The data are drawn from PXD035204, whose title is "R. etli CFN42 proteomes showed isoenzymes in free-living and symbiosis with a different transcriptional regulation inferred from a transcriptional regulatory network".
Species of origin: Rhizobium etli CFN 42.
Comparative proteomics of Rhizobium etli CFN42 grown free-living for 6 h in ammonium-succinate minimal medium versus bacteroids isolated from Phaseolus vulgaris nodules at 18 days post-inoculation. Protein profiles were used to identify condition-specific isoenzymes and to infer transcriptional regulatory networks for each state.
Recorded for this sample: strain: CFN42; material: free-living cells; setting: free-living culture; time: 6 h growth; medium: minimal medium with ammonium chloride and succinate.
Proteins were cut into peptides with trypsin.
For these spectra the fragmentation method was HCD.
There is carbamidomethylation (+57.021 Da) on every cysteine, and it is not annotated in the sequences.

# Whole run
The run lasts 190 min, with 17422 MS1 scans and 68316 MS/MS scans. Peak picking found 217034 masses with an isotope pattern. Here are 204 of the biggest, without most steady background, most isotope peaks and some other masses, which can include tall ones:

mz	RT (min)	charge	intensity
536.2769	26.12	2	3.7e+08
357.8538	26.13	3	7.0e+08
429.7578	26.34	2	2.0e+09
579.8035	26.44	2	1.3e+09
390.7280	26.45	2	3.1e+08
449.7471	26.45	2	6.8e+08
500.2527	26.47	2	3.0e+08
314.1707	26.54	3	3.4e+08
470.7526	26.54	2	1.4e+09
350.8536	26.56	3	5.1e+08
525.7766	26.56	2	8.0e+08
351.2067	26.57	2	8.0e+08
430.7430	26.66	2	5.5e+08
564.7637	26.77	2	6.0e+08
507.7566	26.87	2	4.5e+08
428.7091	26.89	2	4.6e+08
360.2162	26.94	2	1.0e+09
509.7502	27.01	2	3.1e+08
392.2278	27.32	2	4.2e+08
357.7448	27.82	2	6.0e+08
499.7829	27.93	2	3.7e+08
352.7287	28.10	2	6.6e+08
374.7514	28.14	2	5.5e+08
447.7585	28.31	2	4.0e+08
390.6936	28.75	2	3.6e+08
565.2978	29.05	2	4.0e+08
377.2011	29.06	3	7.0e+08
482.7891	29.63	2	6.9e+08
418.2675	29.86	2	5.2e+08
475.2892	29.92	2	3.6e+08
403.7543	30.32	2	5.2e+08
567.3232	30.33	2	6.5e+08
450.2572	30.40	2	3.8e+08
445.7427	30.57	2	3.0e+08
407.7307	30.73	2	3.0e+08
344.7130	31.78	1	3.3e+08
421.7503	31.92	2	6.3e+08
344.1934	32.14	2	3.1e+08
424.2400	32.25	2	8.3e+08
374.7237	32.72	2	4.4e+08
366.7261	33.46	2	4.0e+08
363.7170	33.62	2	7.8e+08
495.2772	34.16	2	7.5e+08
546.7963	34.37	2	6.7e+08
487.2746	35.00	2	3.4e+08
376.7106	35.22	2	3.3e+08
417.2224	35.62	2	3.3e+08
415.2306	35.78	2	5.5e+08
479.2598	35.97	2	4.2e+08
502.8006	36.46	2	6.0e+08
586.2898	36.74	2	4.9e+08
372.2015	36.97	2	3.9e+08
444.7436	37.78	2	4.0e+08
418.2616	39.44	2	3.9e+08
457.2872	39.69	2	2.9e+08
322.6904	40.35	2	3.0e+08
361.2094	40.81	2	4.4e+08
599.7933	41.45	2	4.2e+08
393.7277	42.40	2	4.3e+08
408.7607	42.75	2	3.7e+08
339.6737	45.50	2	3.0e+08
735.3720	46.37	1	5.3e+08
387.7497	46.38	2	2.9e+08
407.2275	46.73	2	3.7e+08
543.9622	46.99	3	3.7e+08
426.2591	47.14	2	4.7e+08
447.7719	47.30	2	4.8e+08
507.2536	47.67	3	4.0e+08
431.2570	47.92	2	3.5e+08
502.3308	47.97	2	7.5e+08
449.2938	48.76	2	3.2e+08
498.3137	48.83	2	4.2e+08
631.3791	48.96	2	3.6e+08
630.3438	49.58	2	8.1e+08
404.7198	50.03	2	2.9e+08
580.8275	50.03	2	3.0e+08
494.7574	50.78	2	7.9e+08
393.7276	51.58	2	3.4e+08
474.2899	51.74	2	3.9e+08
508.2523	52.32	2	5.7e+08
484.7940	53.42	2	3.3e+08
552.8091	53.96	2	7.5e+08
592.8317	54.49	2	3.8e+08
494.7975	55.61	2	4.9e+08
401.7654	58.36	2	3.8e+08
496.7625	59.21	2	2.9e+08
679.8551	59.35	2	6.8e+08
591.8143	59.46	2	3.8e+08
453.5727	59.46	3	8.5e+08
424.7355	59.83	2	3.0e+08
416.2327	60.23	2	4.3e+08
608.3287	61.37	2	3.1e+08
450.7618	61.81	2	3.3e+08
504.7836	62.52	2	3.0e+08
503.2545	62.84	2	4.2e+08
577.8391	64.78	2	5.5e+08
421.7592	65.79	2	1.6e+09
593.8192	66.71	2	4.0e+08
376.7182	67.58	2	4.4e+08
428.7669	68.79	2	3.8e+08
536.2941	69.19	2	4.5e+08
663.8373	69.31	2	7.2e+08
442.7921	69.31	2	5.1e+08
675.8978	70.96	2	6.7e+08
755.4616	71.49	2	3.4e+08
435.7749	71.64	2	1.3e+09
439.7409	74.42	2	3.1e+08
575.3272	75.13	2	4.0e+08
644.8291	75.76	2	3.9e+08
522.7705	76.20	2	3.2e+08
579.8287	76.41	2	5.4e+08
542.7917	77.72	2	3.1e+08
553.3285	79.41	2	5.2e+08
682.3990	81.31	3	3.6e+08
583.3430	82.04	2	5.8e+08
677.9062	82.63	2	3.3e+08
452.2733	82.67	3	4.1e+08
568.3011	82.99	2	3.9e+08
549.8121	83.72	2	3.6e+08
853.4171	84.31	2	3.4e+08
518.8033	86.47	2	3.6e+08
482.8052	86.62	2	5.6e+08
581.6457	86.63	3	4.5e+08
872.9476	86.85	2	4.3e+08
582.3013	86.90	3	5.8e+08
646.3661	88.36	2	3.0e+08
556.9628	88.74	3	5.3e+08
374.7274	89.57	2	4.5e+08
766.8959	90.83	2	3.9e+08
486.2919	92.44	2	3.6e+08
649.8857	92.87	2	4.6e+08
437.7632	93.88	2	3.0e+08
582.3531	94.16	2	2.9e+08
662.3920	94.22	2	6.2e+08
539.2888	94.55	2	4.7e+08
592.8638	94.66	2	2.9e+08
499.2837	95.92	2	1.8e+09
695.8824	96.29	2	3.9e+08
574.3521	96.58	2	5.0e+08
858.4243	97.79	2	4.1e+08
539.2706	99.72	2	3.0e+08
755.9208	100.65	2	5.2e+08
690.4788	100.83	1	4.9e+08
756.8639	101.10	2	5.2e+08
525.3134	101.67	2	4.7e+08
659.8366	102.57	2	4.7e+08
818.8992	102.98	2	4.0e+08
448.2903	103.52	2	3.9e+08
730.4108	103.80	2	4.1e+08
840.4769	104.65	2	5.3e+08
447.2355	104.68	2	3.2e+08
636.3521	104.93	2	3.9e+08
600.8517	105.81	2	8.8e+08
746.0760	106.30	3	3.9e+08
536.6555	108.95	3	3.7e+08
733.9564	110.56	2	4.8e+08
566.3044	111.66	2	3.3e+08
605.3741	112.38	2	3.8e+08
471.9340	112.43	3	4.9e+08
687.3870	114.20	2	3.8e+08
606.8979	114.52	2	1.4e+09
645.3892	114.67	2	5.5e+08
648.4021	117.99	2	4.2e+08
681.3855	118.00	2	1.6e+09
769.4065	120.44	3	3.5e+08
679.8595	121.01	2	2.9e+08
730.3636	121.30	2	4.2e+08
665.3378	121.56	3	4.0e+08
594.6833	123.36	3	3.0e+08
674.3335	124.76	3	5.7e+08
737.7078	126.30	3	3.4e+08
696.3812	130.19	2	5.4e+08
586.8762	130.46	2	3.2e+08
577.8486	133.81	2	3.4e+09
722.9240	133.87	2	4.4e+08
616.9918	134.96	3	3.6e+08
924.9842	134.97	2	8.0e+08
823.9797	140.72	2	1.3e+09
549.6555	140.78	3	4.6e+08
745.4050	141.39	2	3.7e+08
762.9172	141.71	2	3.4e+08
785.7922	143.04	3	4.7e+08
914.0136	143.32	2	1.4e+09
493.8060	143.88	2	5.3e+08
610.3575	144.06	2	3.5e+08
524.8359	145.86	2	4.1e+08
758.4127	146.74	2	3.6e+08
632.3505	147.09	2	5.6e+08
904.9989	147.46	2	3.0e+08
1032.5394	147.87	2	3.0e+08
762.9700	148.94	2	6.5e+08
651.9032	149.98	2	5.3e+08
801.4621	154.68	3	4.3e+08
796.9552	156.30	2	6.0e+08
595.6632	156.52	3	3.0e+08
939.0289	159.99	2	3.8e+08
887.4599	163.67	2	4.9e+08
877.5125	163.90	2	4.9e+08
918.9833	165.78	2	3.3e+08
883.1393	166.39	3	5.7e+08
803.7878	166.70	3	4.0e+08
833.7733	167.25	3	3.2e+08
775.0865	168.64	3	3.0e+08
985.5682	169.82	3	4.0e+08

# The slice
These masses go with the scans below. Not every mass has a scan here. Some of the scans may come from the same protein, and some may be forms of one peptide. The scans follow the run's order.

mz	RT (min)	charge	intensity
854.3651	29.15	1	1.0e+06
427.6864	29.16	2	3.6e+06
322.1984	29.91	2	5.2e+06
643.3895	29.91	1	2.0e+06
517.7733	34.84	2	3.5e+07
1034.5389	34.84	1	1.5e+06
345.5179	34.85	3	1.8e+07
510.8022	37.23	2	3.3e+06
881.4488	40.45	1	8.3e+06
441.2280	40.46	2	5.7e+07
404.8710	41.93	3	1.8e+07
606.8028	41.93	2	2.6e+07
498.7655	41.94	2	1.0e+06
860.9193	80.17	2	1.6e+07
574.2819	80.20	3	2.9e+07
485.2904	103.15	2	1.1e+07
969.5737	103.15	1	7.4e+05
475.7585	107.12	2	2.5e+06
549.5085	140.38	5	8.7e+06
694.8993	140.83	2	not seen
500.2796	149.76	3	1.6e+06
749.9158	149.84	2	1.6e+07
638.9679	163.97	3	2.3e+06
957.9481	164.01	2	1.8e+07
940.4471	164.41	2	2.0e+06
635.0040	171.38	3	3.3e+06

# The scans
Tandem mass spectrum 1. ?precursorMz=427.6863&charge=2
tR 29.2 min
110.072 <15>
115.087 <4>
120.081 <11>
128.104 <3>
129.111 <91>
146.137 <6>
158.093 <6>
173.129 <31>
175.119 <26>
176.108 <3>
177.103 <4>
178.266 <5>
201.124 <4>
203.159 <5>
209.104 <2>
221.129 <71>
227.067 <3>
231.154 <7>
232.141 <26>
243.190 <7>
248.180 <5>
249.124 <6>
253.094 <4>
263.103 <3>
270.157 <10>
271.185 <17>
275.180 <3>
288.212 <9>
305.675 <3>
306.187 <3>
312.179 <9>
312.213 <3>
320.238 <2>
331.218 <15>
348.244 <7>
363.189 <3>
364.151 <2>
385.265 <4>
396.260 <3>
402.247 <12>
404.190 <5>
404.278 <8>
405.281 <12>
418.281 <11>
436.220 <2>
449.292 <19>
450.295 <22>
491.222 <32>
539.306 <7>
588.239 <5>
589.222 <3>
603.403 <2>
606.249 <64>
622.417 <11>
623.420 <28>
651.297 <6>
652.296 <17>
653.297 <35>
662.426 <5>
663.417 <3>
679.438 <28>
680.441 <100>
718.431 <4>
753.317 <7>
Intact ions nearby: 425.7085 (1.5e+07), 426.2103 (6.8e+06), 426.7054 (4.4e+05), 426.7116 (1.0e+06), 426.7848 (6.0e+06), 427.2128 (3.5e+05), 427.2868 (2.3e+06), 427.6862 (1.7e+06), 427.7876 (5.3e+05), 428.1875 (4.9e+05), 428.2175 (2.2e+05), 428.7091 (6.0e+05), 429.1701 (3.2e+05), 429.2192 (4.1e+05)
Labelled peaks: 175.119 y1 | 232.141 y2 | 404.190 y4 | 491.222 y5 | 606.249 y6 | 753.317 y7 | 249.124 b2 | 364.151 b3 | 158.093 y1-NH3 | 588.239 y6-H2O | 589.222 y6-NH3 | 221.129 a2 | 120.081 immonium F
ID: TFDSGDGR
How sure: 0.99
Source protein: Lipopolysaccharide biosynthesis protein (SAM-dependent methyltransferase protein) (nlpE1, Q2KC54)

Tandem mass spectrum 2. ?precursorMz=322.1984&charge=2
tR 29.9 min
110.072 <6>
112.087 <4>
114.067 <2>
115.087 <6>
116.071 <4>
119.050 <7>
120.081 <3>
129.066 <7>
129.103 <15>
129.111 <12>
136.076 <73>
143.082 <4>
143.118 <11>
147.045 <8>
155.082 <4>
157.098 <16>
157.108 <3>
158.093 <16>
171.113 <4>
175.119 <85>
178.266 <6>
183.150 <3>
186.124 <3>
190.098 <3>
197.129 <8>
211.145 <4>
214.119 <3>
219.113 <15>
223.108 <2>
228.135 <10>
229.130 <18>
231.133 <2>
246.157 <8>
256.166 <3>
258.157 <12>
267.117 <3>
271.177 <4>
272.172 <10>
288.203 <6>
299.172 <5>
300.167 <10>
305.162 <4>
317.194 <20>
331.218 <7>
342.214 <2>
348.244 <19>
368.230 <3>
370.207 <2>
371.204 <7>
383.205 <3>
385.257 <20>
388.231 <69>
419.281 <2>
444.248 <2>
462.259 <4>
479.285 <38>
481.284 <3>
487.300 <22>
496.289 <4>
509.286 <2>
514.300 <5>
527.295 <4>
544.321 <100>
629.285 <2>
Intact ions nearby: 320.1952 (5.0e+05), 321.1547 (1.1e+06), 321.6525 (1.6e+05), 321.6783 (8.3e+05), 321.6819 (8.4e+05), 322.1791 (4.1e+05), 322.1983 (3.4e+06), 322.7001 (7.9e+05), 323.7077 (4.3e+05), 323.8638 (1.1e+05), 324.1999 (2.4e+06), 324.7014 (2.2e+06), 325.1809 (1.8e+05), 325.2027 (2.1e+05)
Labelled peaks: 175.119 y1 | 246.157 y2 | 317.194 y3 | 388.231 y4 | 487.300 y5 | 544.321 y6 | 157.098 b2 | 256.166 b3 | 157.108 y1-H2O | 158.093 y1-NH3 | 229.130 y2-NH3 | 300.167 y3-NH3 | 371.204 y4-NH3 | 527.295 y6-NH3 | 129.103 a2 | 115.087 internal-AA-CO | 143.082 internal-AA | 143.118 internal-VA-CO | 171.113 internal-VA | 214.119 internal-AAA | 228.135 internal-GVA | 299.172 internal-GVAA | 112.087 immonium R-NH3
ID: VGVAAAR
How sure: 0.95
Source protein: Probable O-sialoglycoprotein endopeptidase protein (RHE_CH00380, Q2KD84)

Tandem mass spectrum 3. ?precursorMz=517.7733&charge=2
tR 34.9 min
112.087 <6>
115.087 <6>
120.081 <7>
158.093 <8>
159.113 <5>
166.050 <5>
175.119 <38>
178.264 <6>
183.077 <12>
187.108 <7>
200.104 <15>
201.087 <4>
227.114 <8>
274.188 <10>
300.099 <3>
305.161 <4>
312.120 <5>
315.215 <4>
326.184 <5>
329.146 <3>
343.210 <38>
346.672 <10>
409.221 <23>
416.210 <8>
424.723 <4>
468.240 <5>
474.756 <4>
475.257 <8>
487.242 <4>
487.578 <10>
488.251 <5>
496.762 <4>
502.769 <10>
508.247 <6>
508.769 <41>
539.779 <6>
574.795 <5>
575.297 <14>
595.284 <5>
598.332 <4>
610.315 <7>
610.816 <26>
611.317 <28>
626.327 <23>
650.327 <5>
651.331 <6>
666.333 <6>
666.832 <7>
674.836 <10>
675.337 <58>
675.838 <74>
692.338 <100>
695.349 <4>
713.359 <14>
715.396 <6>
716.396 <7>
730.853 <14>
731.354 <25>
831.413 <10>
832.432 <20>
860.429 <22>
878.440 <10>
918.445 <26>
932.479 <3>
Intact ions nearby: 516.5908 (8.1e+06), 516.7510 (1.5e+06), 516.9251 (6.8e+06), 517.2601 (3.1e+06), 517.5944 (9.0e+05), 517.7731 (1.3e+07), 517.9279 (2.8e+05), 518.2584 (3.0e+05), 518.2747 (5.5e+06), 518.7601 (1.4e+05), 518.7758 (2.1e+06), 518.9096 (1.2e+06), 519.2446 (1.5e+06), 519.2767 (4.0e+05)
Labelled peaks: 175.119 y1 | 409.221 y3 | 595.284 y5 | 692.338 y6 | 346.672 y6++ | 424.723 y7++ | 468.240 y8++ | 187.108 b2 | 343.210 b3 | 626.327 b6 | 713.359 b7 | 860.429 b8 | 158.093 y1-NH3 | 305.161 y2-NH3 | 831.413 y7-NH3 | 416.210 y7-NH3++ | 918.445 y8-NH3 | 326.184 b3-NH3 | 695.349 b7-H2O | 159.113 a2 | 315.215 a3 | 598.332 a6 | 832.432 a8 | 508.769 precursor-H2O++ | 112.087 immonium R-NH3 | 120.081 immonium F
ID: VSRPGESFR
How sure: 0.99
Source protein: Sulfate adenylyltransferase subunit 1 (cysN, Q2KB49)

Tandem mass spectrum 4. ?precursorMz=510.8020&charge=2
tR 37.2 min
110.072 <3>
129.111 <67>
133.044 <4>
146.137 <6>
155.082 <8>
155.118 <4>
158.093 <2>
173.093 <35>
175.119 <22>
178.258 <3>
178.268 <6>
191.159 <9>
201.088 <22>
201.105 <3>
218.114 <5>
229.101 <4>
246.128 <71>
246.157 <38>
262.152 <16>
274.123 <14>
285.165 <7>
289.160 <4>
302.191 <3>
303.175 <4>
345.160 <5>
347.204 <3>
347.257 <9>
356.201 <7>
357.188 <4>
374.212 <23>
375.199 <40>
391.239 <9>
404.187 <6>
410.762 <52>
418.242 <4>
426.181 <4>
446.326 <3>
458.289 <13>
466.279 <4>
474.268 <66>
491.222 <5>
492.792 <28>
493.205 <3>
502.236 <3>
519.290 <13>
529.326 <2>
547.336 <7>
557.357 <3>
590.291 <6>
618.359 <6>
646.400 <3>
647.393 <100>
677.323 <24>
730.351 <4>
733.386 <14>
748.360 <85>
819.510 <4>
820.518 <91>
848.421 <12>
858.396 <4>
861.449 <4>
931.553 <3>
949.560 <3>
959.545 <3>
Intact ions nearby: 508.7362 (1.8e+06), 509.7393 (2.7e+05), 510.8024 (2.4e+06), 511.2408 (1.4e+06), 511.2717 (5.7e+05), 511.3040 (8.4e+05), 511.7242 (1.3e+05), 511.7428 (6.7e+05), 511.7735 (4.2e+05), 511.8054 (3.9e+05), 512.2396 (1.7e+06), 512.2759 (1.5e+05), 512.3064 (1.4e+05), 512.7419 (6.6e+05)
Labelled peaks: nothing assigned
ID: no reliable match

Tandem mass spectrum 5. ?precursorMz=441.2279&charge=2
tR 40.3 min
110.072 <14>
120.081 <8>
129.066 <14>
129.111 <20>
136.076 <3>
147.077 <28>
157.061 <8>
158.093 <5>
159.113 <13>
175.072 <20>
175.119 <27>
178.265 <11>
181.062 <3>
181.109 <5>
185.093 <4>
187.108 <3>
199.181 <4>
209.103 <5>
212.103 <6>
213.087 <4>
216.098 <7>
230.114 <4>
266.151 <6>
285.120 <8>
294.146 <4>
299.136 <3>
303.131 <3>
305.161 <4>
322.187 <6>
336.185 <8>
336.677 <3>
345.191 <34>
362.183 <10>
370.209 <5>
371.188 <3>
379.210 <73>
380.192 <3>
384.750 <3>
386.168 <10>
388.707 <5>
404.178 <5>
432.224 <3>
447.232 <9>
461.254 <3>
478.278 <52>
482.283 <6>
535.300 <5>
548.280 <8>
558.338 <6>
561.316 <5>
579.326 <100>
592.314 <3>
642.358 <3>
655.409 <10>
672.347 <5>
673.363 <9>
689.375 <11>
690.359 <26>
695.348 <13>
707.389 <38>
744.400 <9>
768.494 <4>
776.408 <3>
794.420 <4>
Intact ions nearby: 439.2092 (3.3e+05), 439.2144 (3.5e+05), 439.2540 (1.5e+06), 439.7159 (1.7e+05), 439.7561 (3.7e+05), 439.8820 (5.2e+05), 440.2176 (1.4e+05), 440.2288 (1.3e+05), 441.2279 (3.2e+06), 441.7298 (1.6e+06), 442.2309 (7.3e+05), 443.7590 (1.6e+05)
Labelled peaks: 175.119 y1 | 322.187 y2 | 379.210 y3 | 478.278 y4 | 579.326 y5 | 707.389 y6 | 794.420 y7 | 175.072 b2 | 303.131 b3 | 404.178 b4 | 158.093 y1-NH3 | 305.161 y2-NH3 | 362.183 y3-NH3 | 461.254 y4-NH3 | 561.316 y5-H2O | 689.375 y6-H2O | 690.359 y6-NH3 | 345.191 y6-H2O++ | 776.408 y7-H2O | 388.707 y7-H2O++ | 157.061 b2-H2O | 285.120 b3-H2O | 386.168 b4-H2O | 147.077 a2 | 432.224 precursor-H2O++ | 212.103 internal-QT-H2O | 216.098 internal-SQ | 230.114 internal-QT | 120.081 immonium F
ID: SSQTVGFR
How sure: 0.99
Source protein: Sulfate adenylyltransferase subunit 1 (cysN, Q2KB49)

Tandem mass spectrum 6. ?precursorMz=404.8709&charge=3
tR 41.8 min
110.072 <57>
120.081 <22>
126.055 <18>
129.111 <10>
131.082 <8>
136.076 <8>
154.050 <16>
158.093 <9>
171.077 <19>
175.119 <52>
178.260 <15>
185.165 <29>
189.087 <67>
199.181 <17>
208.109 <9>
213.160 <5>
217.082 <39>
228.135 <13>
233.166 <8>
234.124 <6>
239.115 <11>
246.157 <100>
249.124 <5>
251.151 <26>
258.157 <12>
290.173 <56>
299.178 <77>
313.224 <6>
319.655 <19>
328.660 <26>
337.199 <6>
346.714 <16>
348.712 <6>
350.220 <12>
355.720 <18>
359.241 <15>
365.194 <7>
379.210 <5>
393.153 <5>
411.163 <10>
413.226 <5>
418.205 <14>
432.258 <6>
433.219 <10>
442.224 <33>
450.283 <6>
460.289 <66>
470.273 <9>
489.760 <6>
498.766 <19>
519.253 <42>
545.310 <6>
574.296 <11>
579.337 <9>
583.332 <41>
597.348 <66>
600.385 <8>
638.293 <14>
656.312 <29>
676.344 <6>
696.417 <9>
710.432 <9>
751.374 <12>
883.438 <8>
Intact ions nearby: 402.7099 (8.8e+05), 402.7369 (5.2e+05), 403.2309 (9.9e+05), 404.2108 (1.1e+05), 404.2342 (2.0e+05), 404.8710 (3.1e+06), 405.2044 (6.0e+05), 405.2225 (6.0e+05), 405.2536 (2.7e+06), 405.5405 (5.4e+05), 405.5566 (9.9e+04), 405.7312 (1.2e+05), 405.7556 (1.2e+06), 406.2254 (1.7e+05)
Labelled peaks: 175.119 y1 | 246.157 y2 | 418.205 y4 | 519.253 y5 | 656.312 y6 | 328.660 y6++ | 883.438 y9 | 442.224 y9++ | 498.766 y10++ | 217.082 b2 | 158.093 y1-NH3 | 319.655 y6-H2O++ | 433.219 y9-H2O++ | 489.760 y10-H2O++ | 676.344 b7-H2O | 189.087 a2 | 228.135 internal-LGG | 239.115 internal-HT | 251.151 internal-LH | 365.194 internal-GGLH | 411.163 internal-HTGD | 110.072 immonium H
ID: SELGGLHTGDAR
How sure: 0.99
Source protein: Sulfate adenylyltransferase subunit 1 (cysN, Q2KB49)

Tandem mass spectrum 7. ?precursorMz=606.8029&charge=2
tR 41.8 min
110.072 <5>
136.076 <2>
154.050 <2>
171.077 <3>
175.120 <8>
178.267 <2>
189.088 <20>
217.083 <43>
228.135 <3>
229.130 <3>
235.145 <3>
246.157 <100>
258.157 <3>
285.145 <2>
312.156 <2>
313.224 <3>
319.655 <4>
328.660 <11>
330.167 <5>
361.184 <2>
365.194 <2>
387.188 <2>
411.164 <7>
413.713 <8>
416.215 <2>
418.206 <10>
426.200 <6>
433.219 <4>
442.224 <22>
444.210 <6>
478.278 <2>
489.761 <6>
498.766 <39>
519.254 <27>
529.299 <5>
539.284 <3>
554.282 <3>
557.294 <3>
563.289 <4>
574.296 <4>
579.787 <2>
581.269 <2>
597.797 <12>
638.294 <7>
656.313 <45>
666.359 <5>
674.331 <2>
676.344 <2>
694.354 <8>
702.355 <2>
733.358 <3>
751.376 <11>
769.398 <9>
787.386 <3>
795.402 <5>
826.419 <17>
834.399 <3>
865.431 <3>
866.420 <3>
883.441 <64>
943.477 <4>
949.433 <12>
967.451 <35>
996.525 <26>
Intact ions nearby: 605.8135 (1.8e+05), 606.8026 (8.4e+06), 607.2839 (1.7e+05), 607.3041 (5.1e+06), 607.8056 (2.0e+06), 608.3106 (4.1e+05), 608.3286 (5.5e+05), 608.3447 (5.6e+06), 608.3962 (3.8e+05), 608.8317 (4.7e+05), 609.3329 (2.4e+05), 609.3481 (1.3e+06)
Same neutral mass as scan 6, in a different charge state and at about the same time. Shared peaks include that scan's y2, y4, y5, y6, y6++, y9, y9++ and y10++.
Labelled peaks: 175.120 y1 | 246.157 y2 | 361.184 y3 | 418.206 y4 | 519.254 y5 | 656.313 y6 | 328.660 y6++ | 769.398 y7 | 826.419 y8 | 413.713 y8++ | 883.441 y9 | 442.224 y9++ | 996.525 y10 | 498.766 y10++ | 563.289 y11++ | 217.083 b2 | 330.167 b3 | 387.188 b4 | 444.210 b5 | 557.294 b6 | 694.354 b7 | 795.402 b8 | 967.451 b10 | 229.130 y2-NH3 | 319.655 y6-H2O++ | 865.431 y9-H2O | 866.420 y9-NH3 | 433.219 y9-H2O++ | 489.761 y10-H2O++ | 554.282 y11-H2O++ | 312.156 b3-H2O | 426.200 b5-H2O | 539.284 b6-H2O | 676.344 b7-H2O | 949.433 b10-H2O | 189.088 a2 | 416.215 a5 | 529.299 a6 | 666.359 a7 | 597.797 precursor-H2O++ | 228.135 internal-LGG | 365.194 internal-GGLH | 411.164 internal-HTGD | 110.072 immonium H
ID: SELGGLHTGDAR
How sure: 0.99
Source protein: Sulfate adenylyltransferase subunit 1 (cysN, Q2KB49)

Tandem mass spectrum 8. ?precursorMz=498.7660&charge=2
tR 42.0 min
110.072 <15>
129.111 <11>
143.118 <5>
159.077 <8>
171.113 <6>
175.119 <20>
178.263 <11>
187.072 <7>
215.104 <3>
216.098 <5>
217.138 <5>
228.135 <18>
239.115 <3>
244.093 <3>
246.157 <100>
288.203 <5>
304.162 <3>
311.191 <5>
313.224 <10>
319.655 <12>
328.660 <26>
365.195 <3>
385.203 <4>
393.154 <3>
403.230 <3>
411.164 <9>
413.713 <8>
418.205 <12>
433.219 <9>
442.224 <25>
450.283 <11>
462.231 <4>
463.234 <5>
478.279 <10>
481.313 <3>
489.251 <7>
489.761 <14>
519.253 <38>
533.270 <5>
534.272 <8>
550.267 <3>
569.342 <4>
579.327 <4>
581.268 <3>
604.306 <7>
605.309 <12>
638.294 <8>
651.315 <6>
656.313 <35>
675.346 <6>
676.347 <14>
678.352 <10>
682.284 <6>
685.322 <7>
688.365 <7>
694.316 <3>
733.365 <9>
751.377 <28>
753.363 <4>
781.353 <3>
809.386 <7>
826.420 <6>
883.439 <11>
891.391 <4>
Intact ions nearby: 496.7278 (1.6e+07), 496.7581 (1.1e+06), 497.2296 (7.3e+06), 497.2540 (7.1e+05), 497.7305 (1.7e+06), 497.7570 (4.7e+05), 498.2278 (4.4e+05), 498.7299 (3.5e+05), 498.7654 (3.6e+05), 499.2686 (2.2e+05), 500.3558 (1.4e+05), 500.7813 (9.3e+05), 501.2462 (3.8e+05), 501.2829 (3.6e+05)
Relative to scan 6, this peptide measures about 216.07 Da lighter. The two peak together, so the shorter may have broken off the longer in the ion source. Recurring here: that scan's y1, y2, y4, y5, y6, y6++, y9 and y9++.
Labelled peaks: 175.119 y1 | 246.157 y2 | 418.205 y4 | 519.253 y5 | 656.313 y6 | 328.660 y6++ | 385.203 y7++ | 826.420 y8 | 413.713 y8++ | 883.439 y9 | 442.224 y9++ | 171.113 b2 | 228.135 b3 | 478.279 b5 | 579.327 b6 | 751.377 b8 | 319.655 y6-H2O++ | 809.386 y8-NH3 | 433.219 y9-H2O++ | 733.365 b8-H2O | 143.118 a2 | 450.283 a5 | 489.761 precursor-H2O++ | 159.077 internal-TG | 187.072 internal-DA | 239.115 internal-HT | 244.093 internal-GDA | 365.195 internal-GGLH | 411.164 internal-HTGD | 110.072 immonium H
ID: LGGLHTGDAR
How sure: 0.99
Source protein: Sulfate adenylyltransferase subunit 1 (cysN, Q2KB49)

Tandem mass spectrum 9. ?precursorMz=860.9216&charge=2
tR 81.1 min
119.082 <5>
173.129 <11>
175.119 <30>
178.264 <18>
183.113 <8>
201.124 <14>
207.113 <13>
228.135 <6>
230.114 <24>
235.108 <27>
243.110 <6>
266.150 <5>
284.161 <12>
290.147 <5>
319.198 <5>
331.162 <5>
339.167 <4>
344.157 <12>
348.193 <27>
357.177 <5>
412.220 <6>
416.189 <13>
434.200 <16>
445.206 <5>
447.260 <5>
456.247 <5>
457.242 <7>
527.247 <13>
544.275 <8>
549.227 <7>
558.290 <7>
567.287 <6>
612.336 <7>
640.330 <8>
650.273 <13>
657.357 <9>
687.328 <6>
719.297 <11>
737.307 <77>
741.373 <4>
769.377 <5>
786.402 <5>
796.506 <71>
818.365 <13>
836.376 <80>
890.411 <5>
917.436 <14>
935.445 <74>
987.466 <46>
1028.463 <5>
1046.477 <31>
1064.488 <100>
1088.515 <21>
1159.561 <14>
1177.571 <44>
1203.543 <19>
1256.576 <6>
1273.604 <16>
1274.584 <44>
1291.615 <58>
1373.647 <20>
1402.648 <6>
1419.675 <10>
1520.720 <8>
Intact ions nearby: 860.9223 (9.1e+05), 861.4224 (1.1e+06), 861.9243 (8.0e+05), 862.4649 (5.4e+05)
Labelled peaks: 175.119 y1 | 567.287 y4 | 890.411 y7 | 987.466 y8 | 1088.515 y9 | 1203.543 y10 | 1274.584 y11 | 1373.647 y12 | 687.328 y12++ | 235.108 b2 | 348.193 b3 | 447.260 b4 | 1256.576 y11-H2O | 207.113 a2
ID: SFIVADTPGHEQYTR
How sure: 0.99
Source protein: Sulfate adenylyltransferase subunit 1 (cysN, Q2KB49)

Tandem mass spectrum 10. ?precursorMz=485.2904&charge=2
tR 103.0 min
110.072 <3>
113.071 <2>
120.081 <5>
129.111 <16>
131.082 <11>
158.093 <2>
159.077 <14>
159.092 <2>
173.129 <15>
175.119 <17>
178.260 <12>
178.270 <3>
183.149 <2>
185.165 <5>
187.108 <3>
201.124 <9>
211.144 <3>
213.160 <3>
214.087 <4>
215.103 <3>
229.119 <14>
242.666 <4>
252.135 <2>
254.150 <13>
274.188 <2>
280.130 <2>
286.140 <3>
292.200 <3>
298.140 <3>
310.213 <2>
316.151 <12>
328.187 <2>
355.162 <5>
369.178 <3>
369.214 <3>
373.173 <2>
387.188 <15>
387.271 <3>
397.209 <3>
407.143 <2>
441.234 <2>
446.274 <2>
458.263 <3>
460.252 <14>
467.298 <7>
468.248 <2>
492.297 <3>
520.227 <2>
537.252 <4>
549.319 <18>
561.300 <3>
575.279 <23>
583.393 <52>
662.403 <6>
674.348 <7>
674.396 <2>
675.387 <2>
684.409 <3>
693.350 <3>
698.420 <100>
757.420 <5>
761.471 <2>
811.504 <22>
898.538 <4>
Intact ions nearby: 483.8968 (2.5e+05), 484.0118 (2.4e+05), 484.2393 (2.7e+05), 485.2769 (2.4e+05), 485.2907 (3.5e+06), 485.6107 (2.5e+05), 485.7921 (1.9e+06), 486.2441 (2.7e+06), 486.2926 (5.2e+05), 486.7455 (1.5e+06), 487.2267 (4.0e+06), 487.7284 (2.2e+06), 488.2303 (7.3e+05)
Labelled peaks: 175.119 y1 | 274.188 y2 | 387.271 y3 | 242.666 y4++ | 583.393 y5 | 292.200 y5++ | 698.420 y6 | 811.504 y7 | 898.538 y8 | 159.077 b2 | 387.188 b4 | 158.093 y1-NH3 | 467.298 y4-NH3 | 254.150 b3-H2O | 369.178 b4-H2O | 468.248 b5-H2O | 131.082 a2 | 173.129 internal-SI-CO | 183.149 internal-PL-CO | 185.165 internal-LV-CO | 187.108 internal-DV-CO | 201.124 internal-SI | 211.144 internal-PL | 213.160 internal-LV | 215.103 internal-DV | 229.119 internal-ID | 298.140 internal-SID-H2O | 310.213 internal-VPL | 316.151 internal-SID | 328.187 internal-IDV
ID: ASIDVPLVR
How sure: 0.99
Source protein: Lipopolysaccharide biosynthesis protein (SAM-dependent methyltransferase protein) (nlpE1, Q2KC54)

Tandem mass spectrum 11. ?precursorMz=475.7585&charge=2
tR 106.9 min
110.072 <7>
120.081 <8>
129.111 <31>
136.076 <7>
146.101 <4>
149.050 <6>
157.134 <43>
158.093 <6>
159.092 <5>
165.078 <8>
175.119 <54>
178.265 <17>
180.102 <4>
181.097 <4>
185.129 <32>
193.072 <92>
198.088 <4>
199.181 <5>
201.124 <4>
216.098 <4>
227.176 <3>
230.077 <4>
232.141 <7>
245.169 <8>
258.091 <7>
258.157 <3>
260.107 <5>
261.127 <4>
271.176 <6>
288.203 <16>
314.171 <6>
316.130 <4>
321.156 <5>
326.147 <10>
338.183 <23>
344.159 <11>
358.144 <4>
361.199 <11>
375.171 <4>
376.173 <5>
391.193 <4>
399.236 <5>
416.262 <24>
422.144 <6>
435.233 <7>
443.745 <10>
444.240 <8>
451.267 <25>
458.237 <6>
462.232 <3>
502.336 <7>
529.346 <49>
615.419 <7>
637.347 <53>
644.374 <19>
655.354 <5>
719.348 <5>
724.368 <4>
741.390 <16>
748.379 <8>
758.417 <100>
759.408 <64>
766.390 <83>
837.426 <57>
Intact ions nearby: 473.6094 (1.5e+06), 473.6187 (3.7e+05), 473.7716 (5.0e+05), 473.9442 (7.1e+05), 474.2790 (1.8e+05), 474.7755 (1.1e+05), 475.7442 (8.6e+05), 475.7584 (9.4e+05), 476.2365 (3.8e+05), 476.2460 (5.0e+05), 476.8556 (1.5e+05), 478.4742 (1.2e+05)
Labelled peaks: 175.119 y1 | 338.183 y2 | 451.267 y3 | 637.347 y4 | 766.390 y5 | 837.426 y6 | 185.129 b2 | 314.171 b3 | 158.093 y1-NH3 | 321.156 y2-NH3 | 748.379 y5-H2O | 157.134 a2 | 136.076 immonium Y | 159.092 immonium W
ID: LAEWLYR
How sure: 0.99
Source protein: Lipopolysaccharide biosynthesis protein (SAM-dependent methyltransferase protein) (nlpE1, Q2KC54)

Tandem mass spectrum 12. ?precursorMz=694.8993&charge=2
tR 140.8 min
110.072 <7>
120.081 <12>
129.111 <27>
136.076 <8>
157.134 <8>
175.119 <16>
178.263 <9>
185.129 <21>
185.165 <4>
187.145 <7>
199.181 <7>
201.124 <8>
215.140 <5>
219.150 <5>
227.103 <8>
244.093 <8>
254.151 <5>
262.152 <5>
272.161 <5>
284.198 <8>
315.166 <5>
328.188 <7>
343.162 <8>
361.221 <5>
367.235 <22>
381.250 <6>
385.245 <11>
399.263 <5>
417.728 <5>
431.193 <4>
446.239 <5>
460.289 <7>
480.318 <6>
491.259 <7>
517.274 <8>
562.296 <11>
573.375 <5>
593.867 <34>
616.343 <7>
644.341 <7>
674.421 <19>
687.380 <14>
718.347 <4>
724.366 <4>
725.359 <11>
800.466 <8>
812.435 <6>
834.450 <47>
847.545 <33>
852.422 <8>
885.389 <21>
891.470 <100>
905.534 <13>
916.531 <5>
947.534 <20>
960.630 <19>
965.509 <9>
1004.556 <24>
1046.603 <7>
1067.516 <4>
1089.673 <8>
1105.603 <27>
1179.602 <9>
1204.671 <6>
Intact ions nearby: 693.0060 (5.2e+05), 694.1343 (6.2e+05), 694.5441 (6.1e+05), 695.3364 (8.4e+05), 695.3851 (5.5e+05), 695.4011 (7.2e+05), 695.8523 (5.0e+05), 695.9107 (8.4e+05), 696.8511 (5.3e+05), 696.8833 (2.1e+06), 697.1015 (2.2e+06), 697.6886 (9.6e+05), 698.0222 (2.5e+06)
Labelled peaks: 175.119 y1 | 834.450 y8 | 417.728 y8++ | 891.470 y9 | 446.239 y9++ | 1004.556 y10 | 1105.603 y11 | 1204.671 y12 | 185.129 b2 | 284.198 b3 | 385.245 b4 | 367.235 b4-H2O | 480.318 b5-H2O | 157.134 a2 | 187.145 internal-TI-CO | 201.124 internal-VT | 215.140 internal-TI | 254.151 internal-AVT-H2O | 272.161 internal-AVT | 120.081 immonium F
ID: LAVTIGPGSFTGIR
How sure: 0.90
Source protein: Probable O-sialoglycoprotein endopeptidase protein (RHE_CH00380, Q2KD84)
Likely also present: FPNLTAPAADSICYATTNR, charge 3, m/z 695.00; its peaks: 491.259 y4 | 562.296 y5 | 644.341 b6 | 725.359 y6 | 812.435 b8 | 885.389 y7

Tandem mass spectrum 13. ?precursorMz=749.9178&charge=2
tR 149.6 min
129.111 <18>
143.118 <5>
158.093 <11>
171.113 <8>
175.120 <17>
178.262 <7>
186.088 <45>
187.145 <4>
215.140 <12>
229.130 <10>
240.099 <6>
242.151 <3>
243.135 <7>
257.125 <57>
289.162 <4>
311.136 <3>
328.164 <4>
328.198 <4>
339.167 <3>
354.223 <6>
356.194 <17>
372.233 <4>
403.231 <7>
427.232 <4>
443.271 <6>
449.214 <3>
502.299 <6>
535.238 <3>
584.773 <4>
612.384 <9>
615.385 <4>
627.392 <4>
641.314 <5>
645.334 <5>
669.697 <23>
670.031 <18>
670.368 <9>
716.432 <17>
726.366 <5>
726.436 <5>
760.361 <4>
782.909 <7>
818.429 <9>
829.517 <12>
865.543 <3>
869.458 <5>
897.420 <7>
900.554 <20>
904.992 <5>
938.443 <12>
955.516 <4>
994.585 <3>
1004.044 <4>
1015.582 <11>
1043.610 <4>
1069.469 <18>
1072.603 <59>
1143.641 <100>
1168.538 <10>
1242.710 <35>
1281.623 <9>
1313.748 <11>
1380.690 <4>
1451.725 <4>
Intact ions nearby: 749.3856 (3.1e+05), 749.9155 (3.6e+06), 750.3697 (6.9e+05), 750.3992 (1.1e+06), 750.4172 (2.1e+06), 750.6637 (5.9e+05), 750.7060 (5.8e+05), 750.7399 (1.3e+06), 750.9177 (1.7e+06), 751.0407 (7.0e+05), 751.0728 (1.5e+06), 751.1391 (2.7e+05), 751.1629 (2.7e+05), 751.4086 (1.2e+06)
Labelled peaks: 175.120 y1 | 403.231 y3 | 502.299 y4 | 615.385 y5 | 716.432 y6 | 829.517 y7 | 900.554 y8 | 1015.582 y9 | 1072.603 y10 | 1143.641 y11 | 1242.710 y12 | 1313.748 y13 | 186.088 b2 | 257.125 b3 | 356.194 b4 | 427.232 b5 | 240.099 b3-NH3 | 339.167 b4-NH3 | 158.093 a2 | 229.130 a3 | 328.198 a4 | 143.118 internal-AV-CO | 171.113 internal-AV | 187.145 internal-IT-CO | 215.140 internal-IT | 242.151 internal-AAV
ID: NAAVAGDAITLVLDR
How sure: 0.99
Source protein: Sulfate adenylyltransferase subunit 1 (cysN, Q2KB49)

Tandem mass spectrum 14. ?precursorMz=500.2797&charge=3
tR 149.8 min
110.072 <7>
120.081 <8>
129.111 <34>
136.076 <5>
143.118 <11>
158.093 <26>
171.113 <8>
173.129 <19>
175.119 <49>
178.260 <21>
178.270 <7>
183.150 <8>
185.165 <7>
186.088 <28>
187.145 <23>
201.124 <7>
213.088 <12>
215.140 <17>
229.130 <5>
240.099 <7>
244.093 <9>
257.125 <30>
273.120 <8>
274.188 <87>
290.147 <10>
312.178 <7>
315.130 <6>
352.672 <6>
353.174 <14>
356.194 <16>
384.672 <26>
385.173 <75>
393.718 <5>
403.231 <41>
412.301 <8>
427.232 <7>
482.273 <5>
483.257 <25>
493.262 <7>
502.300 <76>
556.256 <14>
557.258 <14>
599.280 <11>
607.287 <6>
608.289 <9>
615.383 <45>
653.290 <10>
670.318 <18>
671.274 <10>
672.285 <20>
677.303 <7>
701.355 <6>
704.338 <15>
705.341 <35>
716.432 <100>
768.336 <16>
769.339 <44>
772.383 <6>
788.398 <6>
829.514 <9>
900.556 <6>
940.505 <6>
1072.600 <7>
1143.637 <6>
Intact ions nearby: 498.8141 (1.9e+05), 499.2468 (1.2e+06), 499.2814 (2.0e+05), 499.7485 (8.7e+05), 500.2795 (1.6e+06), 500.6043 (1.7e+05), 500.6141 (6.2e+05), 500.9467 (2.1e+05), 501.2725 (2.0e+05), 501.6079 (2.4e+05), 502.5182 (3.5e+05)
Same neutral mass as scan 13, in a different charge state and at about the same time. Recurring here: that scan's y3, y4, y5, y6, y7, y8, y10 and y11.
Labelled peaks: 175.119 y1 | 290.147 y2 | 403.231 y3 | 502.300 y4 | 615.383 y5 | 716.432 y6 | 829.514 y7 | 900.556 y8 | 1072.600 y10 | 1143.637 y11 | 186.088 b2 | 257.125 b3 | 356.194 b4 | 427.232 b5 | 599.280 b7 | 670.318 b8 | 273.120 y2-NH3 | 240.099 b3-NH3 | 653.290 b8-NH3 | 158.093 a2 | 229.130 a3 | 143.118 internal-AV-CO | 171.113 internal-AV | 187.145 internal-IT-CO | 215.140 internal-IT | 244.093 internal-AGD | 315.130 internal-AGDA
ID: NAAVAGDAITLVLDR
How sure: 0.99
Source protein: Sulfate adenylyltransferase subunit 1 (cysN, Q2KB49)

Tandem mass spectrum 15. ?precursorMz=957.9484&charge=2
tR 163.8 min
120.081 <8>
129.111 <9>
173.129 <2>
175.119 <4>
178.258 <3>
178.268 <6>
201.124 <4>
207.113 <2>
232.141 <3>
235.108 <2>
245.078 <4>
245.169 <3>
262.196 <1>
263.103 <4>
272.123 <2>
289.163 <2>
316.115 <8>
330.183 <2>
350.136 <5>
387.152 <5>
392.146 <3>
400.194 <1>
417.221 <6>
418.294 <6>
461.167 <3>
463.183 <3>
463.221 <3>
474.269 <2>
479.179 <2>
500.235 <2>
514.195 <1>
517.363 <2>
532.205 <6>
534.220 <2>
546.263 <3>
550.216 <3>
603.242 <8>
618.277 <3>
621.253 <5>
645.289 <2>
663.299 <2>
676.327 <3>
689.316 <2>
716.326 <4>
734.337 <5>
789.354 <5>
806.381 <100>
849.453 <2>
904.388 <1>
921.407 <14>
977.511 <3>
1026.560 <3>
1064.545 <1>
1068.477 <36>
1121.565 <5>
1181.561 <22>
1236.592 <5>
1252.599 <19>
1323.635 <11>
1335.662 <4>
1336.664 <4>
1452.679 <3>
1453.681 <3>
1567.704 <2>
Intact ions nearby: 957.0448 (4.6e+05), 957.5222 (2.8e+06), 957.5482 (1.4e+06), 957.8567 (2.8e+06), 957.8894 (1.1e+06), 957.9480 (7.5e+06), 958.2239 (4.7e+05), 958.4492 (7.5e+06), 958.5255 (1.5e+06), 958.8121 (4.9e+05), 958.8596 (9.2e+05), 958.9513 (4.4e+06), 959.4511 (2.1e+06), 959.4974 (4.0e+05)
Labelled peaks: 175.119 y1 | 289.163 y2 | 417.221 y3 | 546.263 y4 | 806.381 y6 | 921.407 y7 | 1068.477 y8 | 1181.561 y9 | 1252.599 y10 | 1323.635 y11 | 1452.679 y12 | 1567.704 y13 | 201.124 b2 | 463.221 b4 | 663.299 b6 | 734.337 b7 | 400.194 y3-NH3 | 789.354 y6-NH3 | 904.388 y7-NH3 | 330.183 b3-H2O | 645.289 b6-H2O | 716.326 b7-H2O | 173.129 a2 | 207.113 internal-SF-CO | 235.108 internal-SF | 245.078 internal-DE | 263.103 internal-FD | 272.123 internal-EAA | 316.115 internal-DEA | 350.136 internal-SFD | 387.152 internal-DEAA | 392.146 internal-FDE | 463.183 internal-FDEA | 479.179 internal-SFDE | 120.081 immonium F | 1453.681 y12 iso1
ID: LSFDEAAIFDPYEQNR
How sure: 0.99
Source protein: Sulfate adenylyltransferase subunit 1 (cysN, Q2KB49)

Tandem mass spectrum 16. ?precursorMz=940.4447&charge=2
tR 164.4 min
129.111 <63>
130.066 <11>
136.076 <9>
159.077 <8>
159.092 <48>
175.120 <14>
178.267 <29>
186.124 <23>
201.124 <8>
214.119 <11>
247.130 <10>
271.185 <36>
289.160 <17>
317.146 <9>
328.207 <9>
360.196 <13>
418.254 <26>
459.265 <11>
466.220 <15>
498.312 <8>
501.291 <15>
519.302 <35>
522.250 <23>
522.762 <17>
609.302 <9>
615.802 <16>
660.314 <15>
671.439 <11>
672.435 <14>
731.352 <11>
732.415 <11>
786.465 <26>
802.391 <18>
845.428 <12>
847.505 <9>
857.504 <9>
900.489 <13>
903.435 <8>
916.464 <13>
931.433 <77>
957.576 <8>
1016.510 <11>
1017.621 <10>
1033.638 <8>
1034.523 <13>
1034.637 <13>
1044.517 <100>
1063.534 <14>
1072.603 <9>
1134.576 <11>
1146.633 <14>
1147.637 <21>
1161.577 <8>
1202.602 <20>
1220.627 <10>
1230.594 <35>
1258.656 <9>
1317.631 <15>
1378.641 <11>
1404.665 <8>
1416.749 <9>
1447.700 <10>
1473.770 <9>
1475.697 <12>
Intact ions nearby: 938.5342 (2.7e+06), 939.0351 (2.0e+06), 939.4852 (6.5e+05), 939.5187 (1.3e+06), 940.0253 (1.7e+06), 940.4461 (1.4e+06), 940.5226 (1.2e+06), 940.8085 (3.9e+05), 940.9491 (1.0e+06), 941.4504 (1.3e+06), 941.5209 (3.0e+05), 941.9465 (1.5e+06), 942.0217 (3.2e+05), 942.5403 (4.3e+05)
Labelled peaks: 247.130 y2 | 660.314 b6 | 731.352 b7 | 802.391 b8 | 931.433 b9 | 466.220 b9++ | 1044.517 b10 | 522.762 b10++ | 1230.594 b11 | 615.802 b11++ | 1317.631 b12 | 1404.665 b13 | 1475.697 b14 | 903.435 a9 | 1202.602 a11 | 1447.700 a14 | 317.146 internal-SSAA | 159.092 immonium W
ID: RMTAAEAAELWSSAASDI
How sure: 0.98
Source protein: Sulfate adenylyltransferase subunit 1 (cysN, Q2KB49)

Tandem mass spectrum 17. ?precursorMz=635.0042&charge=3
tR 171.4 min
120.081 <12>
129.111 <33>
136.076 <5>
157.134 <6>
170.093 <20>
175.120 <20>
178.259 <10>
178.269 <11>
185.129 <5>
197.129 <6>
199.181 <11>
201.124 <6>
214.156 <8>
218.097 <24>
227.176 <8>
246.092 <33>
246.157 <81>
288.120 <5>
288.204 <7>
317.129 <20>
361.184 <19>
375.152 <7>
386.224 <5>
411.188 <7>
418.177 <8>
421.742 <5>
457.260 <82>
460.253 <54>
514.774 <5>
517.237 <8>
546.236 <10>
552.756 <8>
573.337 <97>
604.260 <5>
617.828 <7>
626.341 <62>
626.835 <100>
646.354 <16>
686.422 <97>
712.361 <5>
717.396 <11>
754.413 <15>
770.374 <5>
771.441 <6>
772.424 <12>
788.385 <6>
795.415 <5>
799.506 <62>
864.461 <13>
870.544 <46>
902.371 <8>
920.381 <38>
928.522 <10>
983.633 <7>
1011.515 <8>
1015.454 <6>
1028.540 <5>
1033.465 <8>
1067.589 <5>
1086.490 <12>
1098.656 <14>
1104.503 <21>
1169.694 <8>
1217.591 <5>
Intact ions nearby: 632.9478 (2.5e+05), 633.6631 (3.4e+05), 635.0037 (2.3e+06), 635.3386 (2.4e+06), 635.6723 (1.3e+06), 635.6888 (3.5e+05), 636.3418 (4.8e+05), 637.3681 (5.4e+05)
Labelled peaks: 175.120 y1 | 246.157 y2 | 361.184 y3 | 460.253 y4 | 573.337 y5 | 686.422 y6 | 799.506 y7 | 870.544 y8 | 983.633 y9 | 1098.656 y10 | 1169.694 y11 | 246.092 b2 | 317.129 b3 | 418.177 b4 | 546.236 b6 | 920.381 b10 | 1033.465 b11 | 1104.503 b12 | 1217.591 b13 | 902.371 b10-H2O | 1015.454 b11-H2O | 1086.490 b12-H2O | 218.097 a2 | 157.134 internal-LA-CO | 185.129 internal-LA | 199.181 internal-IL-CO | 227.176 internal-IL | 288.120 internal-TAD | 375.152 internal-STAD
ID: NMATGASTADLAILLVDAR
How sure: 0.99
Source protein: Sulfate adenylyltransferase subunit 1 (cysN, Q2KB49)

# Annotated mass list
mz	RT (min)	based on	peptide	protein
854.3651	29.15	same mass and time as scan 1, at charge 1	TFDSGDGR	nlpE1
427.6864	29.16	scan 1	TFDSGDGR	nlpE1
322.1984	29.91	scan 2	VGVAAAR	Probable O-sialoglycoprotein endopeptidase protein (Q2KD84)
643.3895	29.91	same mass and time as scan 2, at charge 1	VGVAAAR	Probable O-sialoglycoprotein endopeptidase protein (Q2KD84)
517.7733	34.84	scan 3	VSRPGESFR	cysN
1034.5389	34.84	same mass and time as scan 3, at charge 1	VSRPGESFR	cysN
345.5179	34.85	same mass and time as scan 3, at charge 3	VSRPGESFR	cysN
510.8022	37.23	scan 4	no label	-
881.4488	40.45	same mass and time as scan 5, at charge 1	SSQTVGFR	cysN
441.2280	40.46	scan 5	SSQTVGFR	cysN
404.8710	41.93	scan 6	SELGGLHTGDAR	cysN
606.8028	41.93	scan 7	SELGGLHTGDAR	cysN
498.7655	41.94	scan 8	LGGLHTGDAR	cysN
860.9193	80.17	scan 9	SFIVADTPGHEQYTR	cysN
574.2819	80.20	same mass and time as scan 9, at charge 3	SFIVADTPGHEQYTR	cysN
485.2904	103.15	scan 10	ASIDVPLVR	nlpE1
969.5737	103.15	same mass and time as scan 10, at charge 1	ASIDVPLVR	nlpE1
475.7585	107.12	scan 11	LAEWLYR	nlpE1
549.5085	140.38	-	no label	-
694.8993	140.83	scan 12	LAVTIGPGSFTGIR	Probable O-sialoglycoprotein endopeptidase protein (Q2KD84)
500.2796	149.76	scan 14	NAAVAGDAITLVLDR	cysN
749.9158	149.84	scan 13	NAAVAGDAITLVLDR	cysN
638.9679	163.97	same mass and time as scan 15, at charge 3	LSFDEAAIFDPYEQNR	cysN
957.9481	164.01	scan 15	LSFDEAAIFDPYEQNR	cysN
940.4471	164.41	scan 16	RMTAAEAAELWSSAASDI	cysN
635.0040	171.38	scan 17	NMATGASTADLAILLVDAR	cysN

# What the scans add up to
- Scans 1, 10 and 11: 3 peptides of Lipopolysaccharide biosynthesis protein (SAM-dependent methyltransferase protein) (nlpE1, Q2KC54). These scans cover residues 6-12 and 122-138 of its 249 residues.
- Scans 2 and 12: 2 peptides of Probable O-sialoglycoprotein endopeptidase protein (RHE_CH00380, Q2KD84). These scans cover residues 62-82 of its 220 residues.
- Scans 3, 5, 6, 7, 8, 9, 13, 14, 15, 16 and 17: 9 peptides of Sulfate adenylyltransferase subunit 1 (cysN, Q2KB49). These scans cover residues 111-144, 242-249, 255-263, 302-316, 399-414, 440-451 and 481-498 of its 498 residues.